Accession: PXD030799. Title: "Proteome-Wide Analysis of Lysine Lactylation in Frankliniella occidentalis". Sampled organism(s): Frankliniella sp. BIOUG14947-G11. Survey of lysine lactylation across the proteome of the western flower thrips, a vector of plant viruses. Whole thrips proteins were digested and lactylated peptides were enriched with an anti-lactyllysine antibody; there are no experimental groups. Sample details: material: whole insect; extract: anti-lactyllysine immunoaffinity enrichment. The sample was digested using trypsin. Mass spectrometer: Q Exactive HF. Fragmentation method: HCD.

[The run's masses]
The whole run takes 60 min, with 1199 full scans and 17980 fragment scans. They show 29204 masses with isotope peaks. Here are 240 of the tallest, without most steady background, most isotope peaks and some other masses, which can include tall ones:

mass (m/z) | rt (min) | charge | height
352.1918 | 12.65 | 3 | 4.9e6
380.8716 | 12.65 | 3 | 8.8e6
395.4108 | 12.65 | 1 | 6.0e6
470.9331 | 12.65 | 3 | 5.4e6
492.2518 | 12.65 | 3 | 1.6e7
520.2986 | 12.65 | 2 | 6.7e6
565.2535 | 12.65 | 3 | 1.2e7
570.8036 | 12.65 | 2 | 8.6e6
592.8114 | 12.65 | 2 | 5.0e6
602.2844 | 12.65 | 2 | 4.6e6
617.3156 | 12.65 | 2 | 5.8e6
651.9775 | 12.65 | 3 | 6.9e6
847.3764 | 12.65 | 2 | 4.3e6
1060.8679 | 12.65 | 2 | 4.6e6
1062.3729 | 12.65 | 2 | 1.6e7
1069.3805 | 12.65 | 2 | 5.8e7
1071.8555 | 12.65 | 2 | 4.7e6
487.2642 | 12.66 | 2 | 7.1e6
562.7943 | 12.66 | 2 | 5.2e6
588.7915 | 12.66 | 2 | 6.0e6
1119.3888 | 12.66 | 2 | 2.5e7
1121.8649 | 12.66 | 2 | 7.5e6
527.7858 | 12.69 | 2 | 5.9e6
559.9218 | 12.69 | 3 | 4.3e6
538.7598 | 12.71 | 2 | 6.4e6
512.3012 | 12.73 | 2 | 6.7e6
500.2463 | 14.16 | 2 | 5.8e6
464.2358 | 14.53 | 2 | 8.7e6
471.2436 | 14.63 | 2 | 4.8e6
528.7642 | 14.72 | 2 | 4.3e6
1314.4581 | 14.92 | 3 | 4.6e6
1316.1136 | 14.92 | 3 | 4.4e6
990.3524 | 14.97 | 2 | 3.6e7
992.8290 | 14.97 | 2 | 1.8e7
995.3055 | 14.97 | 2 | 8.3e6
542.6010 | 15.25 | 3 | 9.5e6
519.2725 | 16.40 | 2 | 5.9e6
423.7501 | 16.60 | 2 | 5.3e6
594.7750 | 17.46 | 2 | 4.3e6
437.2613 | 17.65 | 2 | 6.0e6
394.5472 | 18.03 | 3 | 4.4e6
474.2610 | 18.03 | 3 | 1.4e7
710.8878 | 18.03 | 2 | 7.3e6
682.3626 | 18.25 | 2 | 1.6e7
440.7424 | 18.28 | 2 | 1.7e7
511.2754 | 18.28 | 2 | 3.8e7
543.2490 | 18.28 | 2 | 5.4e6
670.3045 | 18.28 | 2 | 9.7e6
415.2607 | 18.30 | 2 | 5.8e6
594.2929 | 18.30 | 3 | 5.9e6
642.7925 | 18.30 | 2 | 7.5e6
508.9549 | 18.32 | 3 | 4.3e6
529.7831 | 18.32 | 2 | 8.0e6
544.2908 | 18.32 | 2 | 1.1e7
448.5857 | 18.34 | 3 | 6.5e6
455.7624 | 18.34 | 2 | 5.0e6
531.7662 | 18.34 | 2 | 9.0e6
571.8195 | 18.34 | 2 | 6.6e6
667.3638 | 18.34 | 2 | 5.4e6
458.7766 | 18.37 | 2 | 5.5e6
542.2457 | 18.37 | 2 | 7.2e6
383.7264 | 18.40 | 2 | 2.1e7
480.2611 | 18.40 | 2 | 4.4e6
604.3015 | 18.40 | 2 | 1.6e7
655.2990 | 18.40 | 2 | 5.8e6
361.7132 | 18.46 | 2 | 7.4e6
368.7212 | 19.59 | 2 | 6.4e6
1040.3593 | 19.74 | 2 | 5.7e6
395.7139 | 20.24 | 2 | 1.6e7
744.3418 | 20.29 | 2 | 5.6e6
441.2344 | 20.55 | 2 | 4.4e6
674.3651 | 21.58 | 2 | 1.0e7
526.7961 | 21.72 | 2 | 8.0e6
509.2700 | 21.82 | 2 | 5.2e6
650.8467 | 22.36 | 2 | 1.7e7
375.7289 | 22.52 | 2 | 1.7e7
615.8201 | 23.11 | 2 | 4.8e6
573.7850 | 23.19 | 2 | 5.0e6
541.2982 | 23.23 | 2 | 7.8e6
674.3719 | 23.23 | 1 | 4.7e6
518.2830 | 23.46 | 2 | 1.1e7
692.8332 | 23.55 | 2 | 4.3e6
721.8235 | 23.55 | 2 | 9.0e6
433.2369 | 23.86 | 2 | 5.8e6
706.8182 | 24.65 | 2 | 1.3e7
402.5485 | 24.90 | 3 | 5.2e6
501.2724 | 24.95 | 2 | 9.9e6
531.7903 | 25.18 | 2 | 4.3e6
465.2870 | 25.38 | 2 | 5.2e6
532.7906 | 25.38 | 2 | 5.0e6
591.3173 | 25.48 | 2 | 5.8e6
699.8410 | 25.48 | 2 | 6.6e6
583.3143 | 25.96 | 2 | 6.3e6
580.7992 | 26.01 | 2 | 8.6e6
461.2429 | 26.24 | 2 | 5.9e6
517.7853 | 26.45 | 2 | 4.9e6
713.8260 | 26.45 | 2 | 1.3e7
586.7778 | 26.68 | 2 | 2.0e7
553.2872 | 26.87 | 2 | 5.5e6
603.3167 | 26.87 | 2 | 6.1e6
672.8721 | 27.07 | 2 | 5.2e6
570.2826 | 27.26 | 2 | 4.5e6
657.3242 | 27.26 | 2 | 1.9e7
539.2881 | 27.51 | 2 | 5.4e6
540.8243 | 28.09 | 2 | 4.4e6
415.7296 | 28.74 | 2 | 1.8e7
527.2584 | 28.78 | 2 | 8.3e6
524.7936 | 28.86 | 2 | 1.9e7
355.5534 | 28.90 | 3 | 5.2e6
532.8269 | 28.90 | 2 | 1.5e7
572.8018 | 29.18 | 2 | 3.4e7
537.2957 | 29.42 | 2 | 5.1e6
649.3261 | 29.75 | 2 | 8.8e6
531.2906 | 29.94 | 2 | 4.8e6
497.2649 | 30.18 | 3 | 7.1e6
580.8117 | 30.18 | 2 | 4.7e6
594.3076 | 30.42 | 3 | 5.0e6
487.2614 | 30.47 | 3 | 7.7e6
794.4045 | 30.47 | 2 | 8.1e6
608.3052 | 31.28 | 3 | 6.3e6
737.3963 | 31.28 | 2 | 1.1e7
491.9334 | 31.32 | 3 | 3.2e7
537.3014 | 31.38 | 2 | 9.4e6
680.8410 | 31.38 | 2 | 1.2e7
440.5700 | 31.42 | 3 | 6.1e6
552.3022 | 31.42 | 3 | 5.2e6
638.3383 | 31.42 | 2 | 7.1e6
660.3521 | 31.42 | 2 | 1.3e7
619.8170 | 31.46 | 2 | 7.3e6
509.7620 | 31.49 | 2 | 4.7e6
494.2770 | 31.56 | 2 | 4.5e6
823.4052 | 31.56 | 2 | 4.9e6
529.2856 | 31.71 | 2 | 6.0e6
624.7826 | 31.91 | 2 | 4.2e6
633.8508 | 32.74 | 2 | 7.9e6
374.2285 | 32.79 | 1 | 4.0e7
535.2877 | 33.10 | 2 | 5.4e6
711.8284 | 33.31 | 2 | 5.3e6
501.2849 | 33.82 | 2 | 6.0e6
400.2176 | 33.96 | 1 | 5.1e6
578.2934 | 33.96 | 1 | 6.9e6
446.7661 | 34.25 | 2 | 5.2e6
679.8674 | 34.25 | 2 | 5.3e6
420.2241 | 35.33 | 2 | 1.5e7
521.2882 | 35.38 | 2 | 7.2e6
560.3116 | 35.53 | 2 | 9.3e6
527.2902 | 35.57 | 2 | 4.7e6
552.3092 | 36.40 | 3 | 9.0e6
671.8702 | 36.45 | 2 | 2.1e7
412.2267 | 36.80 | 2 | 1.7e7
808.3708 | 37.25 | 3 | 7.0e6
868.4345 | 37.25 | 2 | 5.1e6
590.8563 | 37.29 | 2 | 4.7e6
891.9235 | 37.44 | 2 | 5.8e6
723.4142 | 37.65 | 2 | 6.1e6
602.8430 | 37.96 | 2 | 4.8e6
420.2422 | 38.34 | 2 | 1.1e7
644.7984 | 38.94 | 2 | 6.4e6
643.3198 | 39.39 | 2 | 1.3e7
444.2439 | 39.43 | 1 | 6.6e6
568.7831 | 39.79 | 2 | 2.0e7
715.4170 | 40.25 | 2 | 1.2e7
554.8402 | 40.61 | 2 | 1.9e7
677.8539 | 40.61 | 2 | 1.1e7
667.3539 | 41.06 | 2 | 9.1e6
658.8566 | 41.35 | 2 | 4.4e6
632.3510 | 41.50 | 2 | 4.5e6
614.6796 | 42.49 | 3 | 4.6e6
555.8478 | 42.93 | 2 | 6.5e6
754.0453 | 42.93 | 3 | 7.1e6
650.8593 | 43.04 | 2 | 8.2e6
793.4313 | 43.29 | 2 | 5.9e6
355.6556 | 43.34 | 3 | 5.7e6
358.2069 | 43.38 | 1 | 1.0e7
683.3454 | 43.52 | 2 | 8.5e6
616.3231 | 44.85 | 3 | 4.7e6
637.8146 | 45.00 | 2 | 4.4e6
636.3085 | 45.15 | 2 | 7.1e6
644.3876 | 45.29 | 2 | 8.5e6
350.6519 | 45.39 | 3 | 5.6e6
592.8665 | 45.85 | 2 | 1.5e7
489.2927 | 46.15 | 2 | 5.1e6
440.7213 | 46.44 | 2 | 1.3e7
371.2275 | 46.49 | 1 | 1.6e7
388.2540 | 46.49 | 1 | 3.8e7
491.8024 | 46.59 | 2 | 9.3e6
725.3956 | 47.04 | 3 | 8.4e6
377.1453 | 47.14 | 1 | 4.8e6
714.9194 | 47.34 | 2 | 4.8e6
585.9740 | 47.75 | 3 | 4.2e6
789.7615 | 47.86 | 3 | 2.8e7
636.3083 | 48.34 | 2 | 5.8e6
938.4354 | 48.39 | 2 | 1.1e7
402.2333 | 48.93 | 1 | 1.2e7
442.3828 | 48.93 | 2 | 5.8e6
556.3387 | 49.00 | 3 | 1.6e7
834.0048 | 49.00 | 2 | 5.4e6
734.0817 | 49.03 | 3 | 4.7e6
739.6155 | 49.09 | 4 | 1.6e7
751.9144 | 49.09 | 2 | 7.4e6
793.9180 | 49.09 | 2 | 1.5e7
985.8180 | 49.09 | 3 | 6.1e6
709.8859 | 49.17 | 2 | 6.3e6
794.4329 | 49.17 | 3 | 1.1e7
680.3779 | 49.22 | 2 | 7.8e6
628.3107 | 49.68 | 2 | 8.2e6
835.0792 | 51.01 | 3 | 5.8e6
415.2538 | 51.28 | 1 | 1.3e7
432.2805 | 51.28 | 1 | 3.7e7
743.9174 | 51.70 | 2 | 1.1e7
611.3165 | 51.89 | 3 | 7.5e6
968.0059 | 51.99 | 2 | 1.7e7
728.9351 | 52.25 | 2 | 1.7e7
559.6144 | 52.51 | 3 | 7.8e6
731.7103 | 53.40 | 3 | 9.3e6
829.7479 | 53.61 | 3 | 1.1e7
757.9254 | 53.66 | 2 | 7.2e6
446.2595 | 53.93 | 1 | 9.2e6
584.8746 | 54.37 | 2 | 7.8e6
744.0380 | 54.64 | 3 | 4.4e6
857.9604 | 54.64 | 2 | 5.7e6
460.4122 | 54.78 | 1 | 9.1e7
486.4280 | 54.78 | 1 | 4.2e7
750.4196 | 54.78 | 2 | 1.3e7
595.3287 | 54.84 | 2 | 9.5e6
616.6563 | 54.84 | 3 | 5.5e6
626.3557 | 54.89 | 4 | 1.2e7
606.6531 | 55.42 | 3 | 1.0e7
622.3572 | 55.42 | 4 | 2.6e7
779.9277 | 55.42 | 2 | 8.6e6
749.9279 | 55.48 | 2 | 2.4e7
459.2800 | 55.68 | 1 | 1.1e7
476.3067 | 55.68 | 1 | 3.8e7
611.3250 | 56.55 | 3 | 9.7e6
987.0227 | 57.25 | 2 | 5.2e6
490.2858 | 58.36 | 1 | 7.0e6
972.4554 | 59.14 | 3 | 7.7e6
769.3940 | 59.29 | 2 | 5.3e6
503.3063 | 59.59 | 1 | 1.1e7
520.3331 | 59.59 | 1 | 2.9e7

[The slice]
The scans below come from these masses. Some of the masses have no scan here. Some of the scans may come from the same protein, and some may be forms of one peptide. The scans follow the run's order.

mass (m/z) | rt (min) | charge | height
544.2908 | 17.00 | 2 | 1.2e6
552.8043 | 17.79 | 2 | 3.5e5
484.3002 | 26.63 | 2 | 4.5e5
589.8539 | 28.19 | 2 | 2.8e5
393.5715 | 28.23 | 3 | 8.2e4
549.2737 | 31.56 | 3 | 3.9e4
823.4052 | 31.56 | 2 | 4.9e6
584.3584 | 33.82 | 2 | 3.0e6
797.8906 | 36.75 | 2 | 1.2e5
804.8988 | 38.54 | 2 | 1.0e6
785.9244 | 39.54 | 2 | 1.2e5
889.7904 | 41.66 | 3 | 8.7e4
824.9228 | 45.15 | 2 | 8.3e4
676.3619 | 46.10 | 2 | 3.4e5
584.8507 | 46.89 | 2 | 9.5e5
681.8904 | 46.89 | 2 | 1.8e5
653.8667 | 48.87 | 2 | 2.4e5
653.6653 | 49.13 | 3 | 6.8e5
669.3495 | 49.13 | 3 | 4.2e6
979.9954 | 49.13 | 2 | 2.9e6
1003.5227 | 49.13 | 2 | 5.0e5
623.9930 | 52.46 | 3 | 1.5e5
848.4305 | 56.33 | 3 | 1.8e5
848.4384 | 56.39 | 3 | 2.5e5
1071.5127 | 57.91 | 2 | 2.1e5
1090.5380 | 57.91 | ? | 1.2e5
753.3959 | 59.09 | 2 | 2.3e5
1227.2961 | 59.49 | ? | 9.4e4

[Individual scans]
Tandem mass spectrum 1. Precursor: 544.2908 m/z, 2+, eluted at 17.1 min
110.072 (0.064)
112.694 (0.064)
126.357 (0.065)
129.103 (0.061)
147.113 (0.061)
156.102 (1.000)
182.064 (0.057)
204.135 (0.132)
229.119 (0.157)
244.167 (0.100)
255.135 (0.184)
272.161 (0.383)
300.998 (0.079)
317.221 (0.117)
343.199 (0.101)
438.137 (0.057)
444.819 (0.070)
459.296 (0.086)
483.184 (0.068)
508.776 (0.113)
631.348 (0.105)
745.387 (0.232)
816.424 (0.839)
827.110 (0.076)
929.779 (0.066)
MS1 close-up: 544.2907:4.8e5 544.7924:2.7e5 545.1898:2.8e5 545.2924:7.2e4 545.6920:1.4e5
Suggested sequence: AK[Lactyl]ANGDAALGK
How sure: good, 90%
Fragment matches:
m/z 129.103: y(1)-H2O
m/z 147.113: y(1)
m/z 204.135: y(2)
m/z 244.167: a(2)
m/z 255.135: b(2)-NH3
m/z 272.161: b(2)
m/z 317.221: y(3)
m/z 343.199: b(3)
m/z 459.296: y(5)
m/z 508.776: y(10)^2
m/z 631.348: y(7)
m/z 745.387: y(8)
m/z 816.424: y(9)

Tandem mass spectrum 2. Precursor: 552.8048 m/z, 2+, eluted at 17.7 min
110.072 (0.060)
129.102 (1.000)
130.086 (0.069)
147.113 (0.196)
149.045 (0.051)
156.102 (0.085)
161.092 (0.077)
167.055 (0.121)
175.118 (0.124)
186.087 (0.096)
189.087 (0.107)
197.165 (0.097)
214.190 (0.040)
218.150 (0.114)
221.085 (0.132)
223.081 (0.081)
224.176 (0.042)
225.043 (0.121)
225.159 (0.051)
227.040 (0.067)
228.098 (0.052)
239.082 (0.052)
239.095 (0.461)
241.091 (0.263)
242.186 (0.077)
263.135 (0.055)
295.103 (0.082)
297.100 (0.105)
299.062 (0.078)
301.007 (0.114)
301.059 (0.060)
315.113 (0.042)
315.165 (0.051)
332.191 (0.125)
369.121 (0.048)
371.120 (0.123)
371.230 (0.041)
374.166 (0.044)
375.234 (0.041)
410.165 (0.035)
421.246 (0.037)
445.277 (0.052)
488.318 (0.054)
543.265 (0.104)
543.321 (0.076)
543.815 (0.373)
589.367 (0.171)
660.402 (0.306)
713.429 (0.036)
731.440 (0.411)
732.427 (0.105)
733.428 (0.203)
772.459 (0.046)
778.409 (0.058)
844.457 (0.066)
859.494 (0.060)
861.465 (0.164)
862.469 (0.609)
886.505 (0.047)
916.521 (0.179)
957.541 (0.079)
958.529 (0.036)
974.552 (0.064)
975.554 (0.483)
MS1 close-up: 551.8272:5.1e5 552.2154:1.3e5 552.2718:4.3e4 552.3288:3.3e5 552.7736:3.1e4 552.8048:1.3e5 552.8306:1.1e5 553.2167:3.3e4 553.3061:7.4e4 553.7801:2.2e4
Suggested sequence: TSGQAATLK[Lactyl]R
How sure: good, 90%
Fragment matches:
m/z 161.092: a(2)
m/z 175.118: y(1)
m/z 189.087: b(2)
m/z 228.098: b(3)-H2O
m/z 374.166: b(4)
m/z 375.234: y(2)
m/z 421.246: y(7)-H2O^2
m/z 488.318: y(3)
m/z 589.367: y(4)
m/z 660.402: y(5)
m/z 713.429: y(6)-H2O
m/z 731.440: y(6)
m/z 859.494: y(7)
m/z 916.521: y(8)

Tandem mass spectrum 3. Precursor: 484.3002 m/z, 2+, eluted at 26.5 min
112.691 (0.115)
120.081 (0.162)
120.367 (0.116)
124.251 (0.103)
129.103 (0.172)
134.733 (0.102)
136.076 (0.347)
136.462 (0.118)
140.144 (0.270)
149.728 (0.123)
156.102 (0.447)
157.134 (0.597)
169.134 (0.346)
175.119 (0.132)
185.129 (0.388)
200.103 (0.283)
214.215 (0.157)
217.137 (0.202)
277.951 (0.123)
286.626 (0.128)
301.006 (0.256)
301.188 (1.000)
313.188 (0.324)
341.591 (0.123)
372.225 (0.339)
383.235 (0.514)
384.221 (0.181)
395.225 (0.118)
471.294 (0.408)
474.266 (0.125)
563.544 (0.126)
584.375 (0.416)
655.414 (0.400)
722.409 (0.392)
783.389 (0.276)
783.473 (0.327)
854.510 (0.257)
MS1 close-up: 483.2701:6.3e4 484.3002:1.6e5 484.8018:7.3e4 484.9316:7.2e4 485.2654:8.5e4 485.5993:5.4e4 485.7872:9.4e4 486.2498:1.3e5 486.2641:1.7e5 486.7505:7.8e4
Suggested sequence: IAQAIVAPGK
How sure: firm, 99%
Fragment matches:
m/z 129.103: y(1)-H2O
m/z 157.134: a(2)
m/z 185.129: b(2)
m/z 200.103: internal-AQ
m/z 301.188: y(3)
m/z 313.188: b(3)
m/z 372.225: y(4)
m/z 384.221: b(4)
m/z 471.294: y(5)
m/z 584.375: y(6)
m/z 655.414: y(7)
m/z 783.473: y(8)
m/z 854.510: y(9)

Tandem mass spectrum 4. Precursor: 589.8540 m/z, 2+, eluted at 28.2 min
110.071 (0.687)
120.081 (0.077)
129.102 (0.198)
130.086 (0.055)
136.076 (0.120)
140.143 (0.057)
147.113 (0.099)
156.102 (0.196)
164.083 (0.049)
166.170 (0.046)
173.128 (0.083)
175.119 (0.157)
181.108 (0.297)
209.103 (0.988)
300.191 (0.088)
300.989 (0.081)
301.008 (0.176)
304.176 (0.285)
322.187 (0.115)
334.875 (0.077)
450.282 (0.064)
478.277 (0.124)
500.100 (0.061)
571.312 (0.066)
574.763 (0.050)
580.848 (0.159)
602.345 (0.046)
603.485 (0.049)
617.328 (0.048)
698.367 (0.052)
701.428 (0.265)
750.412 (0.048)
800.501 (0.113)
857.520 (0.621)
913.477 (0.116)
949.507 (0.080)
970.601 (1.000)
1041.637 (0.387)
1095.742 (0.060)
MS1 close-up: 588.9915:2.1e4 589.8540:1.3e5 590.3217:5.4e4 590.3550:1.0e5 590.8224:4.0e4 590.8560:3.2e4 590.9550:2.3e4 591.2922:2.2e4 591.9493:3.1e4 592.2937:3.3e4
Suggested sequence: HALGVIVNK[Lactyl]R
How sure: good, 85%
Fragment matches:
m/z 110.071: immonium H
m/z 175.119: y(1)
m/z 181.108: a(2)
m/z 209.103: b(2)
m/z 304.176: b(3)-H2O
m/z 322.187: b(3)
m/z 450.282: a(5)
m/z 478.277: b(5)
m/z 580.848: p-H2O^2
m/z 701.428: y(5)
m/z 800.501: y(6)
m/z 857.520: y(7)
m/z 970.601: y(8)
m/z 1041.637: y(9)

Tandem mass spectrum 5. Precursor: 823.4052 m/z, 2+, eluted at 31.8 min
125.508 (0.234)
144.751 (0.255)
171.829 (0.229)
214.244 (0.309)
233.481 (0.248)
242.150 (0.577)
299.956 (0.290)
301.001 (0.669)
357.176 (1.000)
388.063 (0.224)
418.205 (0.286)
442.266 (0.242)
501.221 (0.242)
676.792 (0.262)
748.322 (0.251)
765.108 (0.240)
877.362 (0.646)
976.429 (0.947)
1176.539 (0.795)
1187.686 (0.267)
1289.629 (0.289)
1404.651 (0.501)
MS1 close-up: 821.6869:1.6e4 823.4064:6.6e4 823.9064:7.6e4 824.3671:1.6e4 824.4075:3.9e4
Suggested sequence: LQDIK[Lactyl]VENTDENR
How sure: good, 90%
Fragment matches:
m/z 242.150: b(2)
m/z 357.176: b(3)
m/z 418.205: y(3)
m/z 748.322: y(6)
m/z 877.362: y(7)
m/z 976.429: y(8)
m/z 1176.539: y(9)
m/z 1289.629: y(10)
m/z 1404.651: y(11)

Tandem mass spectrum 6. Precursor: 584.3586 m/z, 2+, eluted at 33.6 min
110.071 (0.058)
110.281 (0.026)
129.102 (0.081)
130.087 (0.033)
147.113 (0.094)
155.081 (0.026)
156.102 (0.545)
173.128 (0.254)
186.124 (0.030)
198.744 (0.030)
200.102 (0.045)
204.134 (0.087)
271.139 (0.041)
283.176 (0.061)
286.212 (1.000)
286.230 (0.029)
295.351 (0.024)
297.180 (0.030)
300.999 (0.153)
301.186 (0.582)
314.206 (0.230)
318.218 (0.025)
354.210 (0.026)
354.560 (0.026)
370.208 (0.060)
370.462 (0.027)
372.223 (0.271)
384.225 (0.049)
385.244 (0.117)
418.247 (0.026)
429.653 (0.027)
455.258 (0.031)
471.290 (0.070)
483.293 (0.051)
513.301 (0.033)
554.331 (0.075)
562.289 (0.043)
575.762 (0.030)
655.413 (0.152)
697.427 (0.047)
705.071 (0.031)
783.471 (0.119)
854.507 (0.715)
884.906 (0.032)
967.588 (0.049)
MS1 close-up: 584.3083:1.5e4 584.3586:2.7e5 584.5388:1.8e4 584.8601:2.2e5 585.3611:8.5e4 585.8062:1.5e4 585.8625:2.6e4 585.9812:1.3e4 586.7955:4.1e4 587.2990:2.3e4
Against scan 3, the neutral mass is about 200.12 Da heavier. The peaks in common include that scan's y(3), y(4), y(5), y(7), y(8) and y(9). Shifted by that mass: that scan's b(2) to 385.244 (b(3) here), b(3) to 513.301 (b(4) here).
Suggested sequence: K[Lactyl]IAQAIVAPGK
How sure: good, 90%
Fragment matches:
m/z 129.102: y(1)-H2O
m/z 130.087: y(1)-NH3
m/z 147.113: y(1)
m/z 155.081: internal-PG
m/z 173.128: a(1)
m/z 186.124: y(2)-H2O
m/z 200.102: internal-AQ
m/z 204.134: y(2)
m/z 271.139: internal-AQA
m/z 283.176: y(3)-H2O
m/z 286.212: a(2)
m/z 297.180: b(2)-NH3
m/z 301.186: y(3)
m/z 314.206: b(2)
m/z 354.210: y(4)-H2O
m/z 372.223: y(4)
m/z 384.225: internal-IAQA
m/z 385.244: b(3)
m/z 471.290: y(5)
m/z 513.301: b(4)
m/z 655.413: y(7)
m/z 697.427: b(6)
m/z 783.471: y(8)
m/z 854.507: y(9)
m/z 967.588: y(10)

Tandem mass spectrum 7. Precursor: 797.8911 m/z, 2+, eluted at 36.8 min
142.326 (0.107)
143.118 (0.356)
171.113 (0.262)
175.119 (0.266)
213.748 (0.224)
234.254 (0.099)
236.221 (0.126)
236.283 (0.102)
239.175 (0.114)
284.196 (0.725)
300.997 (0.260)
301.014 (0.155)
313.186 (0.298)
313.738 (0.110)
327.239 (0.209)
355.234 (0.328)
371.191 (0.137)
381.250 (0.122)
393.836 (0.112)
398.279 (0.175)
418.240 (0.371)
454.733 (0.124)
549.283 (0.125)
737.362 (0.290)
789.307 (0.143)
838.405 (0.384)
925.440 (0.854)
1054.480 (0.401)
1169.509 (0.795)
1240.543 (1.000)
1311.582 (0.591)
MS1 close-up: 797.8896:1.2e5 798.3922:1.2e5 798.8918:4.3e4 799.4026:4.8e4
Suggested sequence: GILAADESTSTMGK[Carboxymethyl]R
How sure: fair, 75%
Fragment matches:
m/z 143.118: a(2)
m/z 171.113: b(2)
m/z 175.119: y(1)
m/z 284.196: b(3)
m/z 327.239: a(4)
m/z 355.234: b(4)
m/z 371.191: internal-LAAD
m/z 418.240: y(3)
m/z 549.283: y(4)
m/z 737.362: y(6)
m/z 838.405: y(7)
m/z 925.440: y(8)
m/z 1054.480: y(9)
m/z 1169.509: y(10)
m/z 1240.543: y(11)
m/z 1311.582: y(12)

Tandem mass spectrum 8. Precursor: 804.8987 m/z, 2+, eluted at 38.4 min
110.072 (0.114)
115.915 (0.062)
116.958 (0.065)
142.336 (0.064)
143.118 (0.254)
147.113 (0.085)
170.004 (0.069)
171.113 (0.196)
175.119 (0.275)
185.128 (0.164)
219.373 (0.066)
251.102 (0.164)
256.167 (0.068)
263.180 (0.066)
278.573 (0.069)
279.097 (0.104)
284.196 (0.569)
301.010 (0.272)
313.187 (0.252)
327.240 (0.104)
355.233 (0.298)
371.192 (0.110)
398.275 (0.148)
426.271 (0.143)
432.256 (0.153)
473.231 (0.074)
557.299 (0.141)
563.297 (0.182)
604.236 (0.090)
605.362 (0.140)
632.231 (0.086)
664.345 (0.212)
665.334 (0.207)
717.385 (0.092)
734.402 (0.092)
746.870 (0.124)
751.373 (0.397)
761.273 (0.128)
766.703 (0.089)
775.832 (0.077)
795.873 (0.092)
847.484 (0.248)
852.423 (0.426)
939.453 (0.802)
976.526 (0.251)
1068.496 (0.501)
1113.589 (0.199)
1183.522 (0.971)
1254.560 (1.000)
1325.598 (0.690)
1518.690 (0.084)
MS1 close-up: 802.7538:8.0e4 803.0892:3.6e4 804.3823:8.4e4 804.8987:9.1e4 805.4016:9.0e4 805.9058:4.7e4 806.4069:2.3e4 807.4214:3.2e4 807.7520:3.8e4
Suggested sequence: GILAADESTSTMGK[Lactyl]R
How sure: good, 90%
Fragment matches:
m/z 143.118: a(2)
m/z 171.113: b(2)
m/z 175.119: y(1)
m/z 185.128: internal-LA
m/z 256.167: internal-LAA
m/z 284.196: b(3)
m/z 327.240: a(4)
m/z 355.233: b(4)
m/z 371.192: internal-LAAD
m/z 398.275: a(5)
m/z 426.271: b(5)
m/z 432.256: y(3)
m/z 563.297: y(4)
m/z 664.345: y(5)
m/z 751.373: y(6)
m/z 852.423: y(7)
m/z 939.453: y(8)
m/z 1068.496: y(9)
m/z 1183.522: y(10)
m/z 1254.560: y(11)
m/z 1325.598: y(12)

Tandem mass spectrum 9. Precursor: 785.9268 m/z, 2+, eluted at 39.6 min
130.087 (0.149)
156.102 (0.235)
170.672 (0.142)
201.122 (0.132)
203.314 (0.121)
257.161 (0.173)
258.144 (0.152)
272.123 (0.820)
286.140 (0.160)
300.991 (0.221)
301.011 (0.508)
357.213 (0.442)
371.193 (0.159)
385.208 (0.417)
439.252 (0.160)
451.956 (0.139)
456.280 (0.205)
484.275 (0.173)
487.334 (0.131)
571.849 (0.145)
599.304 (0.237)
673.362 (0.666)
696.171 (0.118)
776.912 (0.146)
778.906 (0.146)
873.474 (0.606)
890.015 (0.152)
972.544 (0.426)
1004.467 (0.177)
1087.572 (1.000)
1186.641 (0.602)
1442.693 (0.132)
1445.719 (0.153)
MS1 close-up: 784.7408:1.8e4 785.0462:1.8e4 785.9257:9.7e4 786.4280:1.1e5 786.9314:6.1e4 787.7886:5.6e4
Suggested sequence: VGDIVDVK[Lactyl]GNGAVQK
How sure: tentative, 40%
Fragment matches:
m/z 130.087: y(1)-NH3
m/z 257.161: y(2)-H2O
m/z 258.144: y(2)-NH3
m/z 272.123: b(3)
m/z 286.140: internal-GDI
m/z 357.213: y(3)-NH3
m/z 385.208: b(4)
m/z 456.280: a(5)
m/z 484.275: b(5)
m/z 599.304: b(6)
m/z 673.362: y(7)
m/z 776.912: p-H2O^2
m/z 873.474: y(8)
m/z 972.544: y(9)
m/z 1087.572: y(10)
m/z 1186.641: y(11)

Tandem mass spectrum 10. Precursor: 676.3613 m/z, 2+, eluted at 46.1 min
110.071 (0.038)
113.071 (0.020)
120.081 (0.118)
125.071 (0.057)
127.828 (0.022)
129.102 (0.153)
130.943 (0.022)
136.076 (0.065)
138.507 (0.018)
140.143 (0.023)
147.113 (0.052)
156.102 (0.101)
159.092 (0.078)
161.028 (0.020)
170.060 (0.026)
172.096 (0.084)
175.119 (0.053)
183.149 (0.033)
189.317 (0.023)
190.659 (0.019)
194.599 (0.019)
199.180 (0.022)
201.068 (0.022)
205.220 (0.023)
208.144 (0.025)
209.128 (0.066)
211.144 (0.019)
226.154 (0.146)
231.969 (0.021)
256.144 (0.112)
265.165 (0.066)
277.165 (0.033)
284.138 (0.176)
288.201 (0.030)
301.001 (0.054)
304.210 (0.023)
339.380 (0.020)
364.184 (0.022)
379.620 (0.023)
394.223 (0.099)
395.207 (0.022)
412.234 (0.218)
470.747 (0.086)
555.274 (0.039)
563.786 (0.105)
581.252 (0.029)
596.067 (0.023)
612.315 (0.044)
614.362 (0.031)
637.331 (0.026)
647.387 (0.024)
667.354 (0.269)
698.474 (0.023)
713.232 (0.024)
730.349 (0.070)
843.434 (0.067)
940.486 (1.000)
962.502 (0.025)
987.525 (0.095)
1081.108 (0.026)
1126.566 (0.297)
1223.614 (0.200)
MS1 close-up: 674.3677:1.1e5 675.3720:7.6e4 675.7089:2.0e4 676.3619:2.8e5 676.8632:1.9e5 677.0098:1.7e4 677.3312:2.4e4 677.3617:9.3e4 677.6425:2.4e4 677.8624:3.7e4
Suggested sequence: KPWPLTFSYGR
How sure: firm, 99%
Fragment matches:
m/z 120.081: immonium F
m/z 136.076: immonium Y
m/z 159.092: immonium W
m/z 175.119: y(1)
m/z 183.149: internal-PL-CO
m/z 208.144: b(2)-H2O
m/z 209.128: b(2)-NH3
m/z 211.144: internal-PL
m/z 226.154: b(2)
m/z 256.144: internal-PW-CO
m/z 284.138: internal-PW
m/z 394.223: b(3)-H2O
m/z 395.207: y(3)
m/z 412.234: b(3)
m/z 470.747: y(8)^2
m/z 555.274: y(9)-NH3^2
m/z 563.786: y(9)^2
m/z 612.315: y(10)^2
m/z 667.354: p-H2O^2
m/z 730.349: y(6)
m/z 843.434: y(7)
m/z 940.486: y(8)
m/z 1126.566: y(9)
m/z 1223.614: y(10)

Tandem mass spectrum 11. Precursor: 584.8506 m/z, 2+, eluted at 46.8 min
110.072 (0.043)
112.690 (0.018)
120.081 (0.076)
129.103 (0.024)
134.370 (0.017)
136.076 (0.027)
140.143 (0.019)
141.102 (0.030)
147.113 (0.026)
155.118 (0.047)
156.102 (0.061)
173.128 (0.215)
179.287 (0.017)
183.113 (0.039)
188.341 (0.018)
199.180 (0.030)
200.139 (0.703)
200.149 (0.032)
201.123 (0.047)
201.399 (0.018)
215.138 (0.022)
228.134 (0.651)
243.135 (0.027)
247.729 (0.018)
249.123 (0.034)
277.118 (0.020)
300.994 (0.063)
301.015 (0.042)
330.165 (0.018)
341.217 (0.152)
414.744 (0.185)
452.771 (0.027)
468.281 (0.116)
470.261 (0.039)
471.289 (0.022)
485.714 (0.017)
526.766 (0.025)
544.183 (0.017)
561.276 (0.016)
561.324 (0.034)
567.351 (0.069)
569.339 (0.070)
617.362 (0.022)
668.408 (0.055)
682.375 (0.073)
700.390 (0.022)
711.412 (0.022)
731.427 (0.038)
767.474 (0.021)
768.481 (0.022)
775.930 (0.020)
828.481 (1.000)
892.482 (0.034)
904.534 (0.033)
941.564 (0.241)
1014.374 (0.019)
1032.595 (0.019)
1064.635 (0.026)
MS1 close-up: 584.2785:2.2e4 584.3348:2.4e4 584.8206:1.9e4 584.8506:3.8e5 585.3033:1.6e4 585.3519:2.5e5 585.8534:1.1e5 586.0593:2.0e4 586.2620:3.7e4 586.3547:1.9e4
Suggested sequence: NIIPGIK[Lactyl]VDK
How sure: fair, 70%
Fragment matches:
m/z 129.103: y(1)-H2O
m/z 147.113: y(1)
m/z 200.139: a(2)
m/z 228.134: b(2)
m/z 341.217: b(3)
m/z 414.744: y(7)^2
m/z 468.281: internal-PGIK[Lactyl]
m/z 471.289: y(8)^2
m/z 561.324: y(4)
m/z 567.351: internal-PGIK[Lactyl]V
m/z 682.375: internal-PGIK[Lactyl]VD
m/z 731.427: y(6)
m/z 828.481: y(7)
m/z 941.564: y(8)

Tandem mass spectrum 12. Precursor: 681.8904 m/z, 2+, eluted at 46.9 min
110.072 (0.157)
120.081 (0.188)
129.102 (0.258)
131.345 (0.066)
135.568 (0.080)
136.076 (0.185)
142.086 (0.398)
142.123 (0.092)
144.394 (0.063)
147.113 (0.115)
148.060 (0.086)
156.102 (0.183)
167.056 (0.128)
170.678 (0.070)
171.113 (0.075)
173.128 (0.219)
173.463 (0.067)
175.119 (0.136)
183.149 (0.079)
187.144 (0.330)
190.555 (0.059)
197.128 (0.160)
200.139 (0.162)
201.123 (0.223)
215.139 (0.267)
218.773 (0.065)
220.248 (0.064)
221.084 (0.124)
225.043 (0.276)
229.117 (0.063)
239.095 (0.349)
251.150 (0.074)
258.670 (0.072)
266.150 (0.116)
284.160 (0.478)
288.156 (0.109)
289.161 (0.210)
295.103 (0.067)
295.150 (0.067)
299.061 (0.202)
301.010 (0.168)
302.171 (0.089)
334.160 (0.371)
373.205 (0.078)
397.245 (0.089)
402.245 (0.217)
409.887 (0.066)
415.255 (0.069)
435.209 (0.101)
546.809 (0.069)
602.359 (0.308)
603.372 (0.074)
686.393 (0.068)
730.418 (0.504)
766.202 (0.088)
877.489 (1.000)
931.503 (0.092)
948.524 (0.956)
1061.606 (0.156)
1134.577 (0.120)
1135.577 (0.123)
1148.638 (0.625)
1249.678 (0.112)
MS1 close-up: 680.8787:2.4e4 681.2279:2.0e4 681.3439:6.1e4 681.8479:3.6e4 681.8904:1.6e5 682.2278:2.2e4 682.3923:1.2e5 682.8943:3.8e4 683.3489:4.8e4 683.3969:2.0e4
Suggested sequence: LTSLAFQK[Lactyl]INR
How sure: good, 90%
Fragment matches:
m/z 120.081: immonium F
m/z 173.128: internal-SL-CO
m/z 175.119: y(1)
m/z 187.144: a(2)
m/z 197.128: b(2)-H2O
m/z 201.123: internal-SL
m/z 215.139: b(2)
m/z 284.160: b(3)-H2O
m/z 289.161: y(2)
m/z 302.171: b(3)
m/z 373.205: internal-TSLA
m/z 397.245: b(4)-H2O
m/z 402.245: y(3)
m/z 415.255: b(4)
m/z 602.359: y(4)
m/z 730.418: y(5)
m/z 877.489: y(6)
m/z 931.503: y(7)-NH3
m/z 948.524: y(7)
m/z 1061.606: y(8)
m/z 1148.638: y(9)
m/z 1249.678: y(10)

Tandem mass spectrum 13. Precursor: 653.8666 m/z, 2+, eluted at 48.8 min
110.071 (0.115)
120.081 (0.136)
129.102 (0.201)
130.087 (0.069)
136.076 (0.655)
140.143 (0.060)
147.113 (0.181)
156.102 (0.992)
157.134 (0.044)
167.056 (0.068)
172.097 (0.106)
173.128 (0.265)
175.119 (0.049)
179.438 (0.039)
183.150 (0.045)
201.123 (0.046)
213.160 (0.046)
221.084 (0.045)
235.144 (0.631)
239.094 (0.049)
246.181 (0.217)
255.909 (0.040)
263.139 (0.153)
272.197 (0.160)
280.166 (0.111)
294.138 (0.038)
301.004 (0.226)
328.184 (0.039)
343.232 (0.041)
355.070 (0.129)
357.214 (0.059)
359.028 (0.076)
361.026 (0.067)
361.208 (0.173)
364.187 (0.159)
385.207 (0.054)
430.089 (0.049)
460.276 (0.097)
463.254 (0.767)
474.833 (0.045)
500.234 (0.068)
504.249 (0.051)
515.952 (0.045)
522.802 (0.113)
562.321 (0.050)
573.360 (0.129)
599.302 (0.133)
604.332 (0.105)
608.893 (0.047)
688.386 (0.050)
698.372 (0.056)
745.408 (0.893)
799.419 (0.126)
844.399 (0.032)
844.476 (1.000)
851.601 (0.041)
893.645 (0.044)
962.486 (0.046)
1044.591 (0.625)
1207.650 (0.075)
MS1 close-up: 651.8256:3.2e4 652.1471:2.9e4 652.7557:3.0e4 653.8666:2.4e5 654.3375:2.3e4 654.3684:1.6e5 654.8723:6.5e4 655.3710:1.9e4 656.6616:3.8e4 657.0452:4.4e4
Suggested sequence: VYK[Lactyl]VGDIVDVK
How sure: good, 90%
Fragment matches:
m/z 129.102: y(1)-H2O
m/z 130.087: y(1)-NH3
m/z 136.076: immonium Y
m/z 147.113: y(1)
m/z 213.160: internal-IV
m/z 235.144: a(2)
m/z 246.181: y(2)
m/z 263.139: b(2)
m/z 328.184: internal-DIV
m/z 357.214: internal-K[Lactyl]VG
m/z 361.208: y(3)
m/z 364.187: internal-YK[Lactyl]
m/z 385.207: internal-VGDI
m/z 460.276: y(4)
m/z 463.254: b(3)
m/z 522.802: y(9)^2
m/z 562.321: b(4)
m/z 573.360: y(5)
m/z 604.332: y(10)^2
m/z 688.386: y(6)
m/z 745.408: y(7)
m/z 844.476: y(8)
m/z 1044.591: y(9)
m/z 1207.650: y(10)

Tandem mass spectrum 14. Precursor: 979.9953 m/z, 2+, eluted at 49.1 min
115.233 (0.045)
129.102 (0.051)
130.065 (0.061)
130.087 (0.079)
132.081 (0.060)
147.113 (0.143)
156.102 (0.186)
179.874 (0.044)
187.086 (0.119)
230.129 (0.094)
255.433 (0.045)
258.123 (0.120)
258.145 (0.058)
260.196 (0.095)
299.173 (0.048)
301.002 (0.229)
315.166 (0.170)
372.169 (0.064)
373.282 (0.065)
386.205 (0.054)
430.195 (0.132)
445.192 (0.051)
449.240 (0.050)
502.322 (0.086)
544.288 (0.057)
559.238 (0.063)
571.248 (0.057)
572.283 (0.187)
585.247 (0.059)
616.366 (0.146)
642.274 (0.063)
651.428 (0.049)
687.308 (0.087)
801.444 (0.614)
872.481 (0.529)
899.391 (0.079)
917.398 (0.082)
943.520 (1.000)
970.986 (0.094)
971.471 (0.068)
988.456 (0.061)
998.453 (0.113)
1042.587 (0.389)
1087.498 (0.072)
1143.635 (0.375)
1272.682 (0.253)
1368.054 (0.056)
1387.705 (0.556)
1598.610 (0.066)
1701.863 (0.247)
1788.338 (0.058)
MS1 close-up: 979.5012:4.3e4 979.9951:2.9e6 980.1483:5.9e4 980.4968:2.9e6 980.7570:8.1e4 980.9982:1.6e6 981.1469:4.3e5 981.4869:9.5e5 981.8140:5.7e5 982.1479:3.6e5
Suggested sequence: AWGGK[Lactyl]DETVAAGQNELLK
How sure: good, 90%
Fragment matches:
m/z 129.102: y(1)-H2O
m/z 130.087: y(1)-NH3
m/z 147.113: y(1)
m/z 230.129: a(2)
m/z 258.123: b(2)
m/z 258.145: internal-GK[Lactyl]
m/z 260.196: y(2)
m/z 299.173: internal-VAAG
m/z 315.166: internal-GGK[Lactyl]
m/z 372.169: b(4)
m/z 373.282: y(3)
m/z 430.195: internal-GGK[Lactyl]D
m/z 445.192: internal-K[Lactyl]DE
m/z 502.322: y(4)
m/z 544.288: a(5)
m/z 572.283: b(5)
m/z 616.366: y(5)
m/z 687.308: b(6)
m/z 801.444: y(7)
m/z 872.481: y(8)
m/z 899.391: b(8)-H2O
m/z 917.398: b(8)
m/z 943.520: y(9)
m/z 970.986: p-H2O^2
m/z 971.471: p-NH3^2
m/z 998.453: b(9)-H2O
m/z 1042.587: y(10)
m/z 1087.498: b(10)
m/z 1143.635: y(11)
m/z 1272.682: y(12)
m/z 1387.705: y(13)
m/z 1701.863: y(16)

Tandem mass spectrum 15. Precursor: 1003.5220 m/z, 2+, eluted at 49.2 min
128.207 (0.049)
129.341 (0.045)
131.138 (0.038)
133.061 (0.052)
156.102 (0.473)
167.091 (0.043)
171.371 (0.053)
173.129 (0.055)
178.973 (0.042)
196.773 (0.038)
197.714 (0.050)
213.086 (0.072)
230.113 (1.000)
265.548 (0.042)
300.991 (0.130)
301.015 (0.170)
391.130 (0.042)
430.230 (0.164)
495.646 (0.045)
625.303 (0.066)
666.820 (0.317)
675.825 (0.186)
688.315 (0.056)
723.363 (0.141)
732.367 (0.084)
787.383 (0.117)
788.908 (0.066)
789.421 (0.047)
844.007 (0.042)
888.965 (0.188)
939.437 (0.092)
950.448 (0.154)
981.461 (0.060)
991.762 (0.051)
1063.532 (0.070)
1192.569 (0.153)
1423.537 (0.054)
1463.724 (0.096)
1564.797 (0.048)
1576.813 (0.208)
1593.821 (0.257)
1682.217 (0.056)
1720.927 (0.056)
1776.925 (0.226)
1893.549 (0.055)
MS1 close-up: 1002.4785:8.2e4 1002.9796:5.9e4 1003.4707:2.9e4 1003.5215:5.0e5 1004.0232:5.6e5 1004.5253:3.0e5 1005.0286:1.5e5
Suggested sequence: ALNDHHVYLEGTLLK[Lactyl]PN
How sure: good, 90%
Fragment matches:
m/z 133.061: y(1)
m/z 213.086: y(2)-NH3
m/z 230.113: y(2)
m/z 430.230: y(3)
m/z 625.303: b(11)^2
m/z 666.820: b(12)-H2O^2
m/z 675.825: b(12)^2
m/z 688.315: b(6)
m/z 723.363: b(13)-H2O^2
m/z 732.367: b(13)^2
m/z 787.383: b(7)
m/z 788.908: b(14)^2
m/z 888.965: b(15)^2
m/z 950.448: b(8)
m/z 1063.532: b(9)
m/z 1192.569: b(10)
m/z 1463.724: b(13)
m/z 1576.813: b(14)
m/z 1776.925: b(15)

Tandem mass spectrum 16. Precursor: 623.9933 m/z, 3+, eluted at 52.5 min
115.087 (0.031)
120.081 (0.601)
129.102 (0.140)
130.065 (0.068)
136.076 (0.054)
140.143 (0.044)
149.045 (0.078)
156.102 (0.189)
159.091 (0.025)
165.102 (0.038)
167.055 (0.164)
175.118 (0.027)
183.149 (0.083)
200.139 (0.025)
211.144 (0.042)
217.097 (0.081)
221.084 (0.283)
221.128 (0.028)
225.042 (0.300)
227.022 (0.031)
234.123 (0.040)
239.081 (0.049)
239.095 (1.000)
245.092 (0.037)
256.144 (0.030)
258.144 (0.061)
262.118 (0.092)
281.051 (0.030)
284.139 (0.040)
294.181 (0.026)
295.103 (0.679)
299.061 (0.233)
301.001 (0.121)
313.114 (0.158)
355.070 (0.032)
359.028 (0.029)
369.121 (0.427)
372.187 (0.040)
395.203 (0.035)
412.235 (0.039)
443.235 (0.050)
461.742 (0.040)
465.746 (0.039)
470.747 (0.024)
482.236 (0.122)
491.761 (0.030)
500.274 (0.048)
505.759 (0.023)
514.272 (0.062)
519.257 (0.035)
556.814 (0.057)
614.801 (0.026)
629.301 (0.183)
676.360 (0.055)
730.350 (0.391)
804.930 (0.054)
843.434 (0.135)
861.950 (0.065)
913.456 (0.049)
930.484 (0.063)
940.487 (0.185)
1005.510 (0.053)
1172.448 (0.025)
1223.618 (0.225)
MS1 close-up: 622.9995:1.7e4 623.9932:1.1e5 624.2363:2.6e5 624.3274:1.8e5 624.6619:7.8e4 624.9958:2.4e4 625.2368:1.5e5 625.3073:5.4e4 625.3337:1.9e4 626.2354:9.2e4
Compared with scan 10, the neutral mass is about 518.25 Da heavier. Recurring here: that scan's y(1), y(3), y(6), y(7), y(8), y(8)^2 and y(10). Shifted by that mass: that scan's b(3) to 930.484 (b(7) here).
Suggested sequence: FNGK[Lactyl]KPWPLTFSYGR
How sure: good, 85%
Fragment matches:
m/z 120.081: immonium F
m/z 136.076: immonium Y
m/z 159.091: immonium W
m/z 175.118: y(1)
m/z 234.123: a(2)
m/z 245.092: b(2)-NH3
m/z 262.118: b(2)
m/z 372.187: internal-NGK[Lactyl]
m/z 395.203: y(3)
m/z 412.235: internal-KPW
m/z 461.742: y(8)-H2O^2
m/z 465.746: b(7)^2
m/z 470.747: y(8)^2
m/z 482.236: y(4)
m/z 505.759: b(8)-NH3^2
m/z 514.272: b(8)^2
m/z 519.257: b(4)
m/z 629.301: y(5)
m/z 676.360: y(11)^2
m/z 730.350: y(6)
m/z 804.930: y(13)^2
m/z 843.434: y(7)
m/z 861.950: y(14)^2
m/z 913.456: b(7)-NH3
m/z 930.484: b(7)
m/z 940.487: y(8)
m/z 1223.618: y(10)

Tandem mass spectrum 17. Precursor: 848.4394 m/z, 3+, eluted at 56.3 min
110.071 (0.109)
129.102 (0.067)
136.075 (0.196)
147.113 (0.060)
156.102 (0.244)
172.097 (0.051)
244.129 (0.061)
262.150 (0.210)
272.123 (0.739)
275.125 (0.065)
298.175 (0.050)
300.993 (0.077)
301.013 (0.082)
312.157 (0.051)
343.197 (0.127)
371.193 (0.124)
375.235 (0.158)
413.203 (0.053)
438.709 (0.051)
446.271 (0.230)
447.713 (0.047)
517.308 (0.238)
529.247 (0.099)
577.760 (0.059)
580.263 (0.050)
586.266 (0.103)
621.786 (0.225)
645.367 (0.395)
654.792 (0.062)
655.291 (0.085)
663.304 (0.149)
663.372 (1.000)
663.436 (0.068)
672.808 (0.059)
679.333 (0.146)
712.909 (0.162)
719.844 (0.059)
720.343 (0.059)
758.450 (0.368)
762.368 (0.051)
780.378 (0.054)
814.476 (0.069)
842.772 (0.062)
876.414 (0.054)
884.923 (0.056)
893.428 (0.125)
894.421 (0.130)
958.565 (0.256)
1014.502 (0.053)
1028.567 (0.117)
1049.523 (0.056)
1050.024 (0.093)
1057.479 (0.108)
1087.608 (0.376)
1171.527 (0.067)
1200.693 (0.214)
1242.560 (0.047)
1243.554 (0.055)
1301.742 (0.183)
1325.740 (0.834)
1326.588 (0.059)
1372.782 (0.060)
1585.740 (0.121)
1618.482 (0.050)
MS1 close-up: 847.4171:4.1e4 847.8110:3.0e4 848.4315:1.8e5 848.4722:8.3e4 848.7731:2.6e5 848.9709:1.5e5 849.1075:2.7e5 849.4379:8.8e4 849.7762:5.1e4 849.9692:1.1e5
Suggested sequence: HHAAYVTNYNATLEK[Lactyl]LQAAISR
How sure: good, 90%
Fragment matches:
m/z 110.071: immonium H
m/z 136.075: immonium Y
m/z 262.150: y(2)
m/z 275.125: b(2)
m/z 343.197: internal-AAIS
m/z 375.235: y(3)
m/z 438.709: b(8)-H2O^2
m/z 446.271: y(4)
m/z 447.713: b(8)^2
m/z 517.308: y(5)
m/z 529.247: b(9)^2
m/z 580.263: b(5)
m/z 586.266: b(10)^2
m/z 621.786: b(11)^2
m/z 645.367: y(6)
m/z 663.304: b(12)-H2O^2
m/z 679.333: b(6)
m/z 719.844: b(13)-H2O^2
m/z 720.343: b(13)-NH3^2
m/z 758.450: y(7)
m/z 762.368: b(7)-H2O
m/z 780.378: b(7)
m/z 876.414: b(8)-H2O
m/z 884.923: b(15)-NH3^2
m/z 893.428: b(15)^2
m/z 894.421: b(8)
m/z 958.565: y(8)
m/z 1049.523: b(18)^2
m/z 1050.024: b(18)^2+i
m/z 1057.479: b(9)
m/z 1087.608: y(9)
m/z 1171.527: b(10)
m/z 1200.693: y(10)
m/z 1242.560: b(11)
m/z 1243.554: b(11)+i
m/z 1301.742: y(11)
m/z 1326.588: b(12)-NH3
m/z 1372.782: y(12)
m/z 1585.740: b(14)

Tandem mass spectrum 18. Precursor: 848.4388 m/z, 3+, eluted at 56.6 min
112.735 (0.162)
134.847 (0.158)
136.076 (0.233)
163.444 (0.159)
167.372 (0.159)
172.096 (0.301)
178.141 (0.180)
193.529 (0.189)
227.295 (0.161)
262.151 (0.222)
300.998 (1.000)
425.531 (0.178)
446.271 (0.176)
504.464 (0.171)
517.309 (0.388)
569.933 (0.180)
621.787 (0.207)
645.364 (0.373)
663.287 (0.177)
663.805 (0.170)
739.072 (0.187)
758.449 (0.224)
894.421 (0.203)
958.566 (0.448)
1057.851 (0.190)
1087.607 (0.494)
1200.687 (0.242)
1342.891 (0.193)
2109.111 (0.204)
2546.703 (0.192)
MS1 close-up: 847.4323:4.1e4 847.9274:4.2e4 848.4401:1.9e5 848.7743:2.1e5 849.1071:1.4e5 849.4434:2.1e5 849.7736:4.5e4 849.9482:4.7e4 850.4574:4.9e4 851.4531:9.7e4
Suggested sequence: HHAAYVTNYNATLEK[Lactyl]LQAAISR
How sure: tentative, 40%
Fragment matches:
m/z 136.076: immonium Y
m/z 262.151: y(2)
m/z 446.271: y(4)
m/z 517.309: y(5)
m/z 621.787: b(11)^2
m/z 645.364: y(6)
m/z 758.449: y(7)
m/z 894.421: b(8)
m/z 958.566: y(8)
m/z 1087.607: y(9)
m/z 1200.687: y(10)
m/z 2109.111: y(18)-H2O

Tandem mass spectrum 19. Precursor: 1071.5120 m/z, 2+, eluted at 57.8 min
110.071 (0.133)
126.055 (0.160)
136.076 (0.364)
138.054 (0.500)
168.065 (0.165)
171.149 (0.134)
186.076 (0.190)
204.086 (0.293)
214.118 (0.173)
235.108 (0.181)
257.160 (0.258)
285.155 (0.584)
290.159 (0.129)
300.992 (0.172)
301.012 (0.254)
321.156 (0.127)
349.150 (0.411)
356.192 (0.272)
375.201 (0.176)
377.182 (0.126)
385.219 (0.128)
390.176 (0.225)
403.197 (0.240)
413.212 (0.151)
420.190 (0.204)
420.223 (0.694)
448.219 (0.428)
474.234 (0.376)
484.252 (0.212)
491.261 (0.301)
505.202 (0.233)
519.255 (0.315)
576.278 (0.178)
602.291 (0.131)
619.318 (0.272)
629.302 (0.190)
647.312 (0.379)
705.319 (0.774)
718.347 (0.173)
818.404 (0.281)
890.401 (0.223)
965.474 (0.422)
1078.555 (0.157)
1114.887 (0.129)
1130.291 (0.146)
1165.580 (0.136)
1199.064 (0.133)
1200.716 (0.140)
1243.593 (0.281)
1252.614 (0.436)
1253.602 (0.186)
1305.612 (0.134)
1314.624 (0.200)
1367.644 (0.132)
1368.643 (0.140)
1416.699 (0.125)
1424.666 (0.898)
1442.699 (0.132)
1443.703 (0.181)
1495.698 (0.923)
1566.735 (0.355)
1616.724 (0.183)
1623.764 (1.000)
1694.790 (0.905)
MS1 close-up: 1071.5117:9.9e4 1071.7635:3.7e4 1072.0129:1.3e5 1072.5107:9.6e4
Suggested sequence: YAGGVAGAAGDSSLFIK[Lactyl]DHAY
How sure: good, 90%
Fragment matches:
m/z 110.071: immonium H
m/z 136.076: immonium Y
m/z 214.118: internal-GGV
m/z 235.108: b(2)
m/z 285.155: internal-AGGV
m/z 321.156: a(4)
m/z 349.150: b(4)
m/z 390.176: y(3)
m/z 420.223: a(5)
m/z 448.219: b(5)
m/z 491.261: a(6)
m/z 505.202: y(4)
m/z 519.255: b(6)
m/z 576.278: b(7)
m/z 619.318: a(8)
m/z 629.302: b(8)-H2O
m/z 647.312: b(8)
m/z 705.319: y(5)
m/z 718.347: b(9)
m/z 818.404: y(6)
m/z 890.401: b(11)
m/z 965.474: y(7)
m/z 1078.555: y(8)
m/z 1165.580: y(9)
m/z 1252.614: y(10)
m/z 1367.644: y(11)
m/z 1368.643: y(11)+i
m/z 1424.666: y(12)
m/z 1495.698: y(13)
m/z 1566.735: y(14)
m/z 1623.764: y(15)
m/z 1694.790: y(16)

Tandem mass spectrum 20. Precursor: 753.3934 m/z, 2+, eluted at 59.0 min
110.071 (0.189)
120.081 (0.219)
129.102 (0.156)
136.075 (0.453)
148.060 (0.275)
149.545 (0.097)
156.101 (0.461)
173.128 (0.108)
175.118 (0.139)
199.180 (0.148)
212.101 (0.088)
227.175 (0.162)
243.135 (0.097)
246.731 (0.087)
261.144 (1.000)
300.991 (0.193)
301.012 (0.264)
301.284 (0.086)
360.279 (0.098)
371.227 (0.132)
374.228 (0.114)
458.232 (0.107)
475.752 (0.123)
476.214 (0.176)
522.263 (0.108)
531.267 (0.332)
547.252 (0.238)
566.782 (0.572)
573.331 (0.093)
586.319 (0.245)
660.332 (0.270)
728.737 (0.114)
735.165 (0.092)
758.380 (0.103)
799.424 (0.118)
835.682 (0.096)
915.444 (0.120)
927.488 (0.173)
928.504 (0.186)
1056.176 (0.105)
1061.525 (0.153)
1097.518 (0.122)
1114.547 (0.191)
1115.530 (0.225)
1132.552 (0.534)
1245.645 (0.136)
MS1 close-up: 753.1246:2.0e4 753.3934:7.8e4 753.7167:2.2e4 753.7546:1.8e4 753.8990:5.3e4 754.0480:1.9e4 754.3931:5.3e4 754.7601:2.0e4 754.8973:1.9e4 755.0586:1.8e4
Suggested sequence: IGK[Lactyl]NTPSYQAILE
How sure: good, 90%
Fragment matches:
m/z 136.075: immonium Y
m/z 148.060: y(1)
m/z 199.180: internal-IL-CO
m/z 227.175: internal-IL
m/z 243.135: y(2)-H2O
m/z 261.144: y(2)
m/z 371.227: b(3)
m/z 374.228: y(3)
m/z 458.232: b(8)-H2O^2
m/z 476.214: internal-PSYQ
m/z 522.263: b(9)-H2O^2
m/z 531.267: b(9)^2
m/z 547.252: internal-PSYQA
m/z 566.782: b(10)^2
m/z 586.319: b(5)
m/z 660.332: internal-PSYQAI
m/z 1061.525: b(9)
m/z 1114.547: b(10)-H2O
m/z 1115.530: b(10)-NH3
m/z 1132.552: b(10)
m/z 1245.645: b(11)

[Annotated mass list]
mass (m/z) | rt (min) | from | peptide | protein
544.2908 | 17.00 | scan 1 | AK[Lactyl]ANGDAALGK | Fructose-bisphosphate aldolase (A0A6J1SS56)
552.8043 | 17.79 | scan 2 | TSGQAATLK[Lactyl]R | Large ribosomal subunit protein eL21 (A0A6J1T5T9)
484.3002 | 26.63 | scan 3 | IAQAIVAPGK | Fructose-bisphosphate aldolase (A0A6J1SS56)
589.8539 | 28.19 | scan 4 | HALGVIVNK[Lactyl]R | Large ribosomal subunit protein eL21 (A0A6J1T5T9)
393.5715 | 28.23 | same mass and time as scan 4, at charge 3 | HALGVIVNK[Lactyl]R | Large ribosomal subunit protein eL21 (A0A6J1T5T9)
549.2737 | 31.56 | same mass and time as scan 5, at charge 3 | LQDIK[Lactyl]VENTDENR | Fructose-bisphosphate aldolase (A0A6J1SS56)
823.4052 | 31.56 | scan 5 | LQDIK[Lactyl]VENTDENR | Fructose-bisphosphate aldolase (A0A6J1SS56)
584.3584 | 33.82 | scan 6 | K[Lactyl]IAQAIVAPGK | Fructose-bisphosphate aldolase (A0A6J1SS56)
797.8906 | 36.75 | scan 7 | GILAADESTSTMGK[Carboxymethyl]R (uncertain) | Fructose-bisphosphate aldolase (A0A6J1SS56), if the peptide is right
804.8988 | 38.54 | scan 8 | GILAADESTSTMGK[Lactyl]R | Fructose-bisphosphate aldolase (A0A6J1SS56)
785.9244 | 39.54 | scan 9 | VGDIVDVK[Lactyl]GNGAVQK (only a guess) | Large ribosomal subunit protein eL21 (A0A6J1T5T9), if the peptide is right
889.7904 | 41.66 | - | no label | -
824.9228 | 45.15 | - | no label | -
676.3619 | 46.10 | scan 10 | KPWPLTFSYGR | Fructose-bisphosphate aldolase (A0A6J1SS56)
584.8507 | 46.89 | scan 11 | NIIPGIK[Lactyl]VDK (uncertain) | Fructose-bisphosphate aldolase (A0A6J1SS56), if the peptide is right
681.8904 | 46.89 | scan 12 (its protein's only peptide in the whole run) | LTSLAFQK[Lactyl]INR | NTF2-related export protein (A0A6J1RU08) (rests on one peptide)
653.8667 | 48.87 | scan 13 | VYK[Lactyl]VGDIVDVK | Large ribosomal subunit protein eL21 (A0A6J1T5T9)
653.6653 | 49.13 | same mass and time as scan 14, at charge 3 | AWGGK[Lactyl]DETVAAGQNELLK | Fructose-bisphosphate aldolase (A0A6J1SS56)
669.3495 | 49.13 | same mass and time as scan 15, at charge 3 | ALNDHHVYLEGTLLK[Lactyl]PN | Fructose-bisphosphate aldolase (A0A6J1SS56)
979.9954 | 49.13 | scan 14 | AWGGK[Lactyl]DETVAAGQNELLK | Fructose-bisphosphate aldolase (A0A6J1SS56)
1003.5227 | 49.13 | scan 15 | ALNDHHVYLEGTLLK[Lactyl]PN | Fructose-bisphosphate aldolase (A0A6J1SS56)
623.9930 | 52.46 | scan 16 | FNGK[Lactyl]KPWPLTFSYGR | Fructose-bisphosphate aldolase (A0A6J1SS56)
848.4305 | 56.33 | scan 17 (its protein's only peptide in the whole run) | HHAAYVTNYNATLEK[Lactyl]LQAAISR | Superoxide dismutase (A0A6J1SPH7) (rests on one peptide)
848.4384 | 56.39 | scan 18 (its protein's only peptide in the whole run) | HHAAYVTNYNATLEK[Lactyl]LQAAISR (only a guess) | Superoxide dismutase (A0A6J1SPH7), if the peptide is right (rests on one peptide)
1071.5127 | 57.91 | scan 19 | YAGGVAGAAGDSSLFIK[Lactyl]DHAY | Fructose-bisphosphate aldolase (A0A6J1SS56)
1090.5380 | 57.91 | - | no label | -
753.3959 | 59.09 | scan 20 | IGK[Lactyl]NTPSYQAILE | Fructose-bisphosphate aldolase (A0A6J1SS56)
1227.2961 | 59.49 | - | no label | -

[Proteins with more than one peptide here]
- Scans 1, 3, 5, 6, 8, 10, 14, 15, 16, 19 and 20: 11 peptides of Fructose-bisphosphate aldolase (LOC113208513, A0A6J1SS56, Frankliniella occidentalis). These scans cover residues 18-56, 154-166, 216-232, 290-304, 313-330 and 332-363 of its 363 residues. Scans 7 and 11 may belong here too.
- Scans 2, 4 and 13: 3 peptides of Large ribosomal subunit protein eL21 (LOC113211747, A0A6J1T5T9, Frankliniella occidentalis). These scans cover residues 33-43, 70-79 and 121-130 of its 158 residues. Scan 9 may belong here too.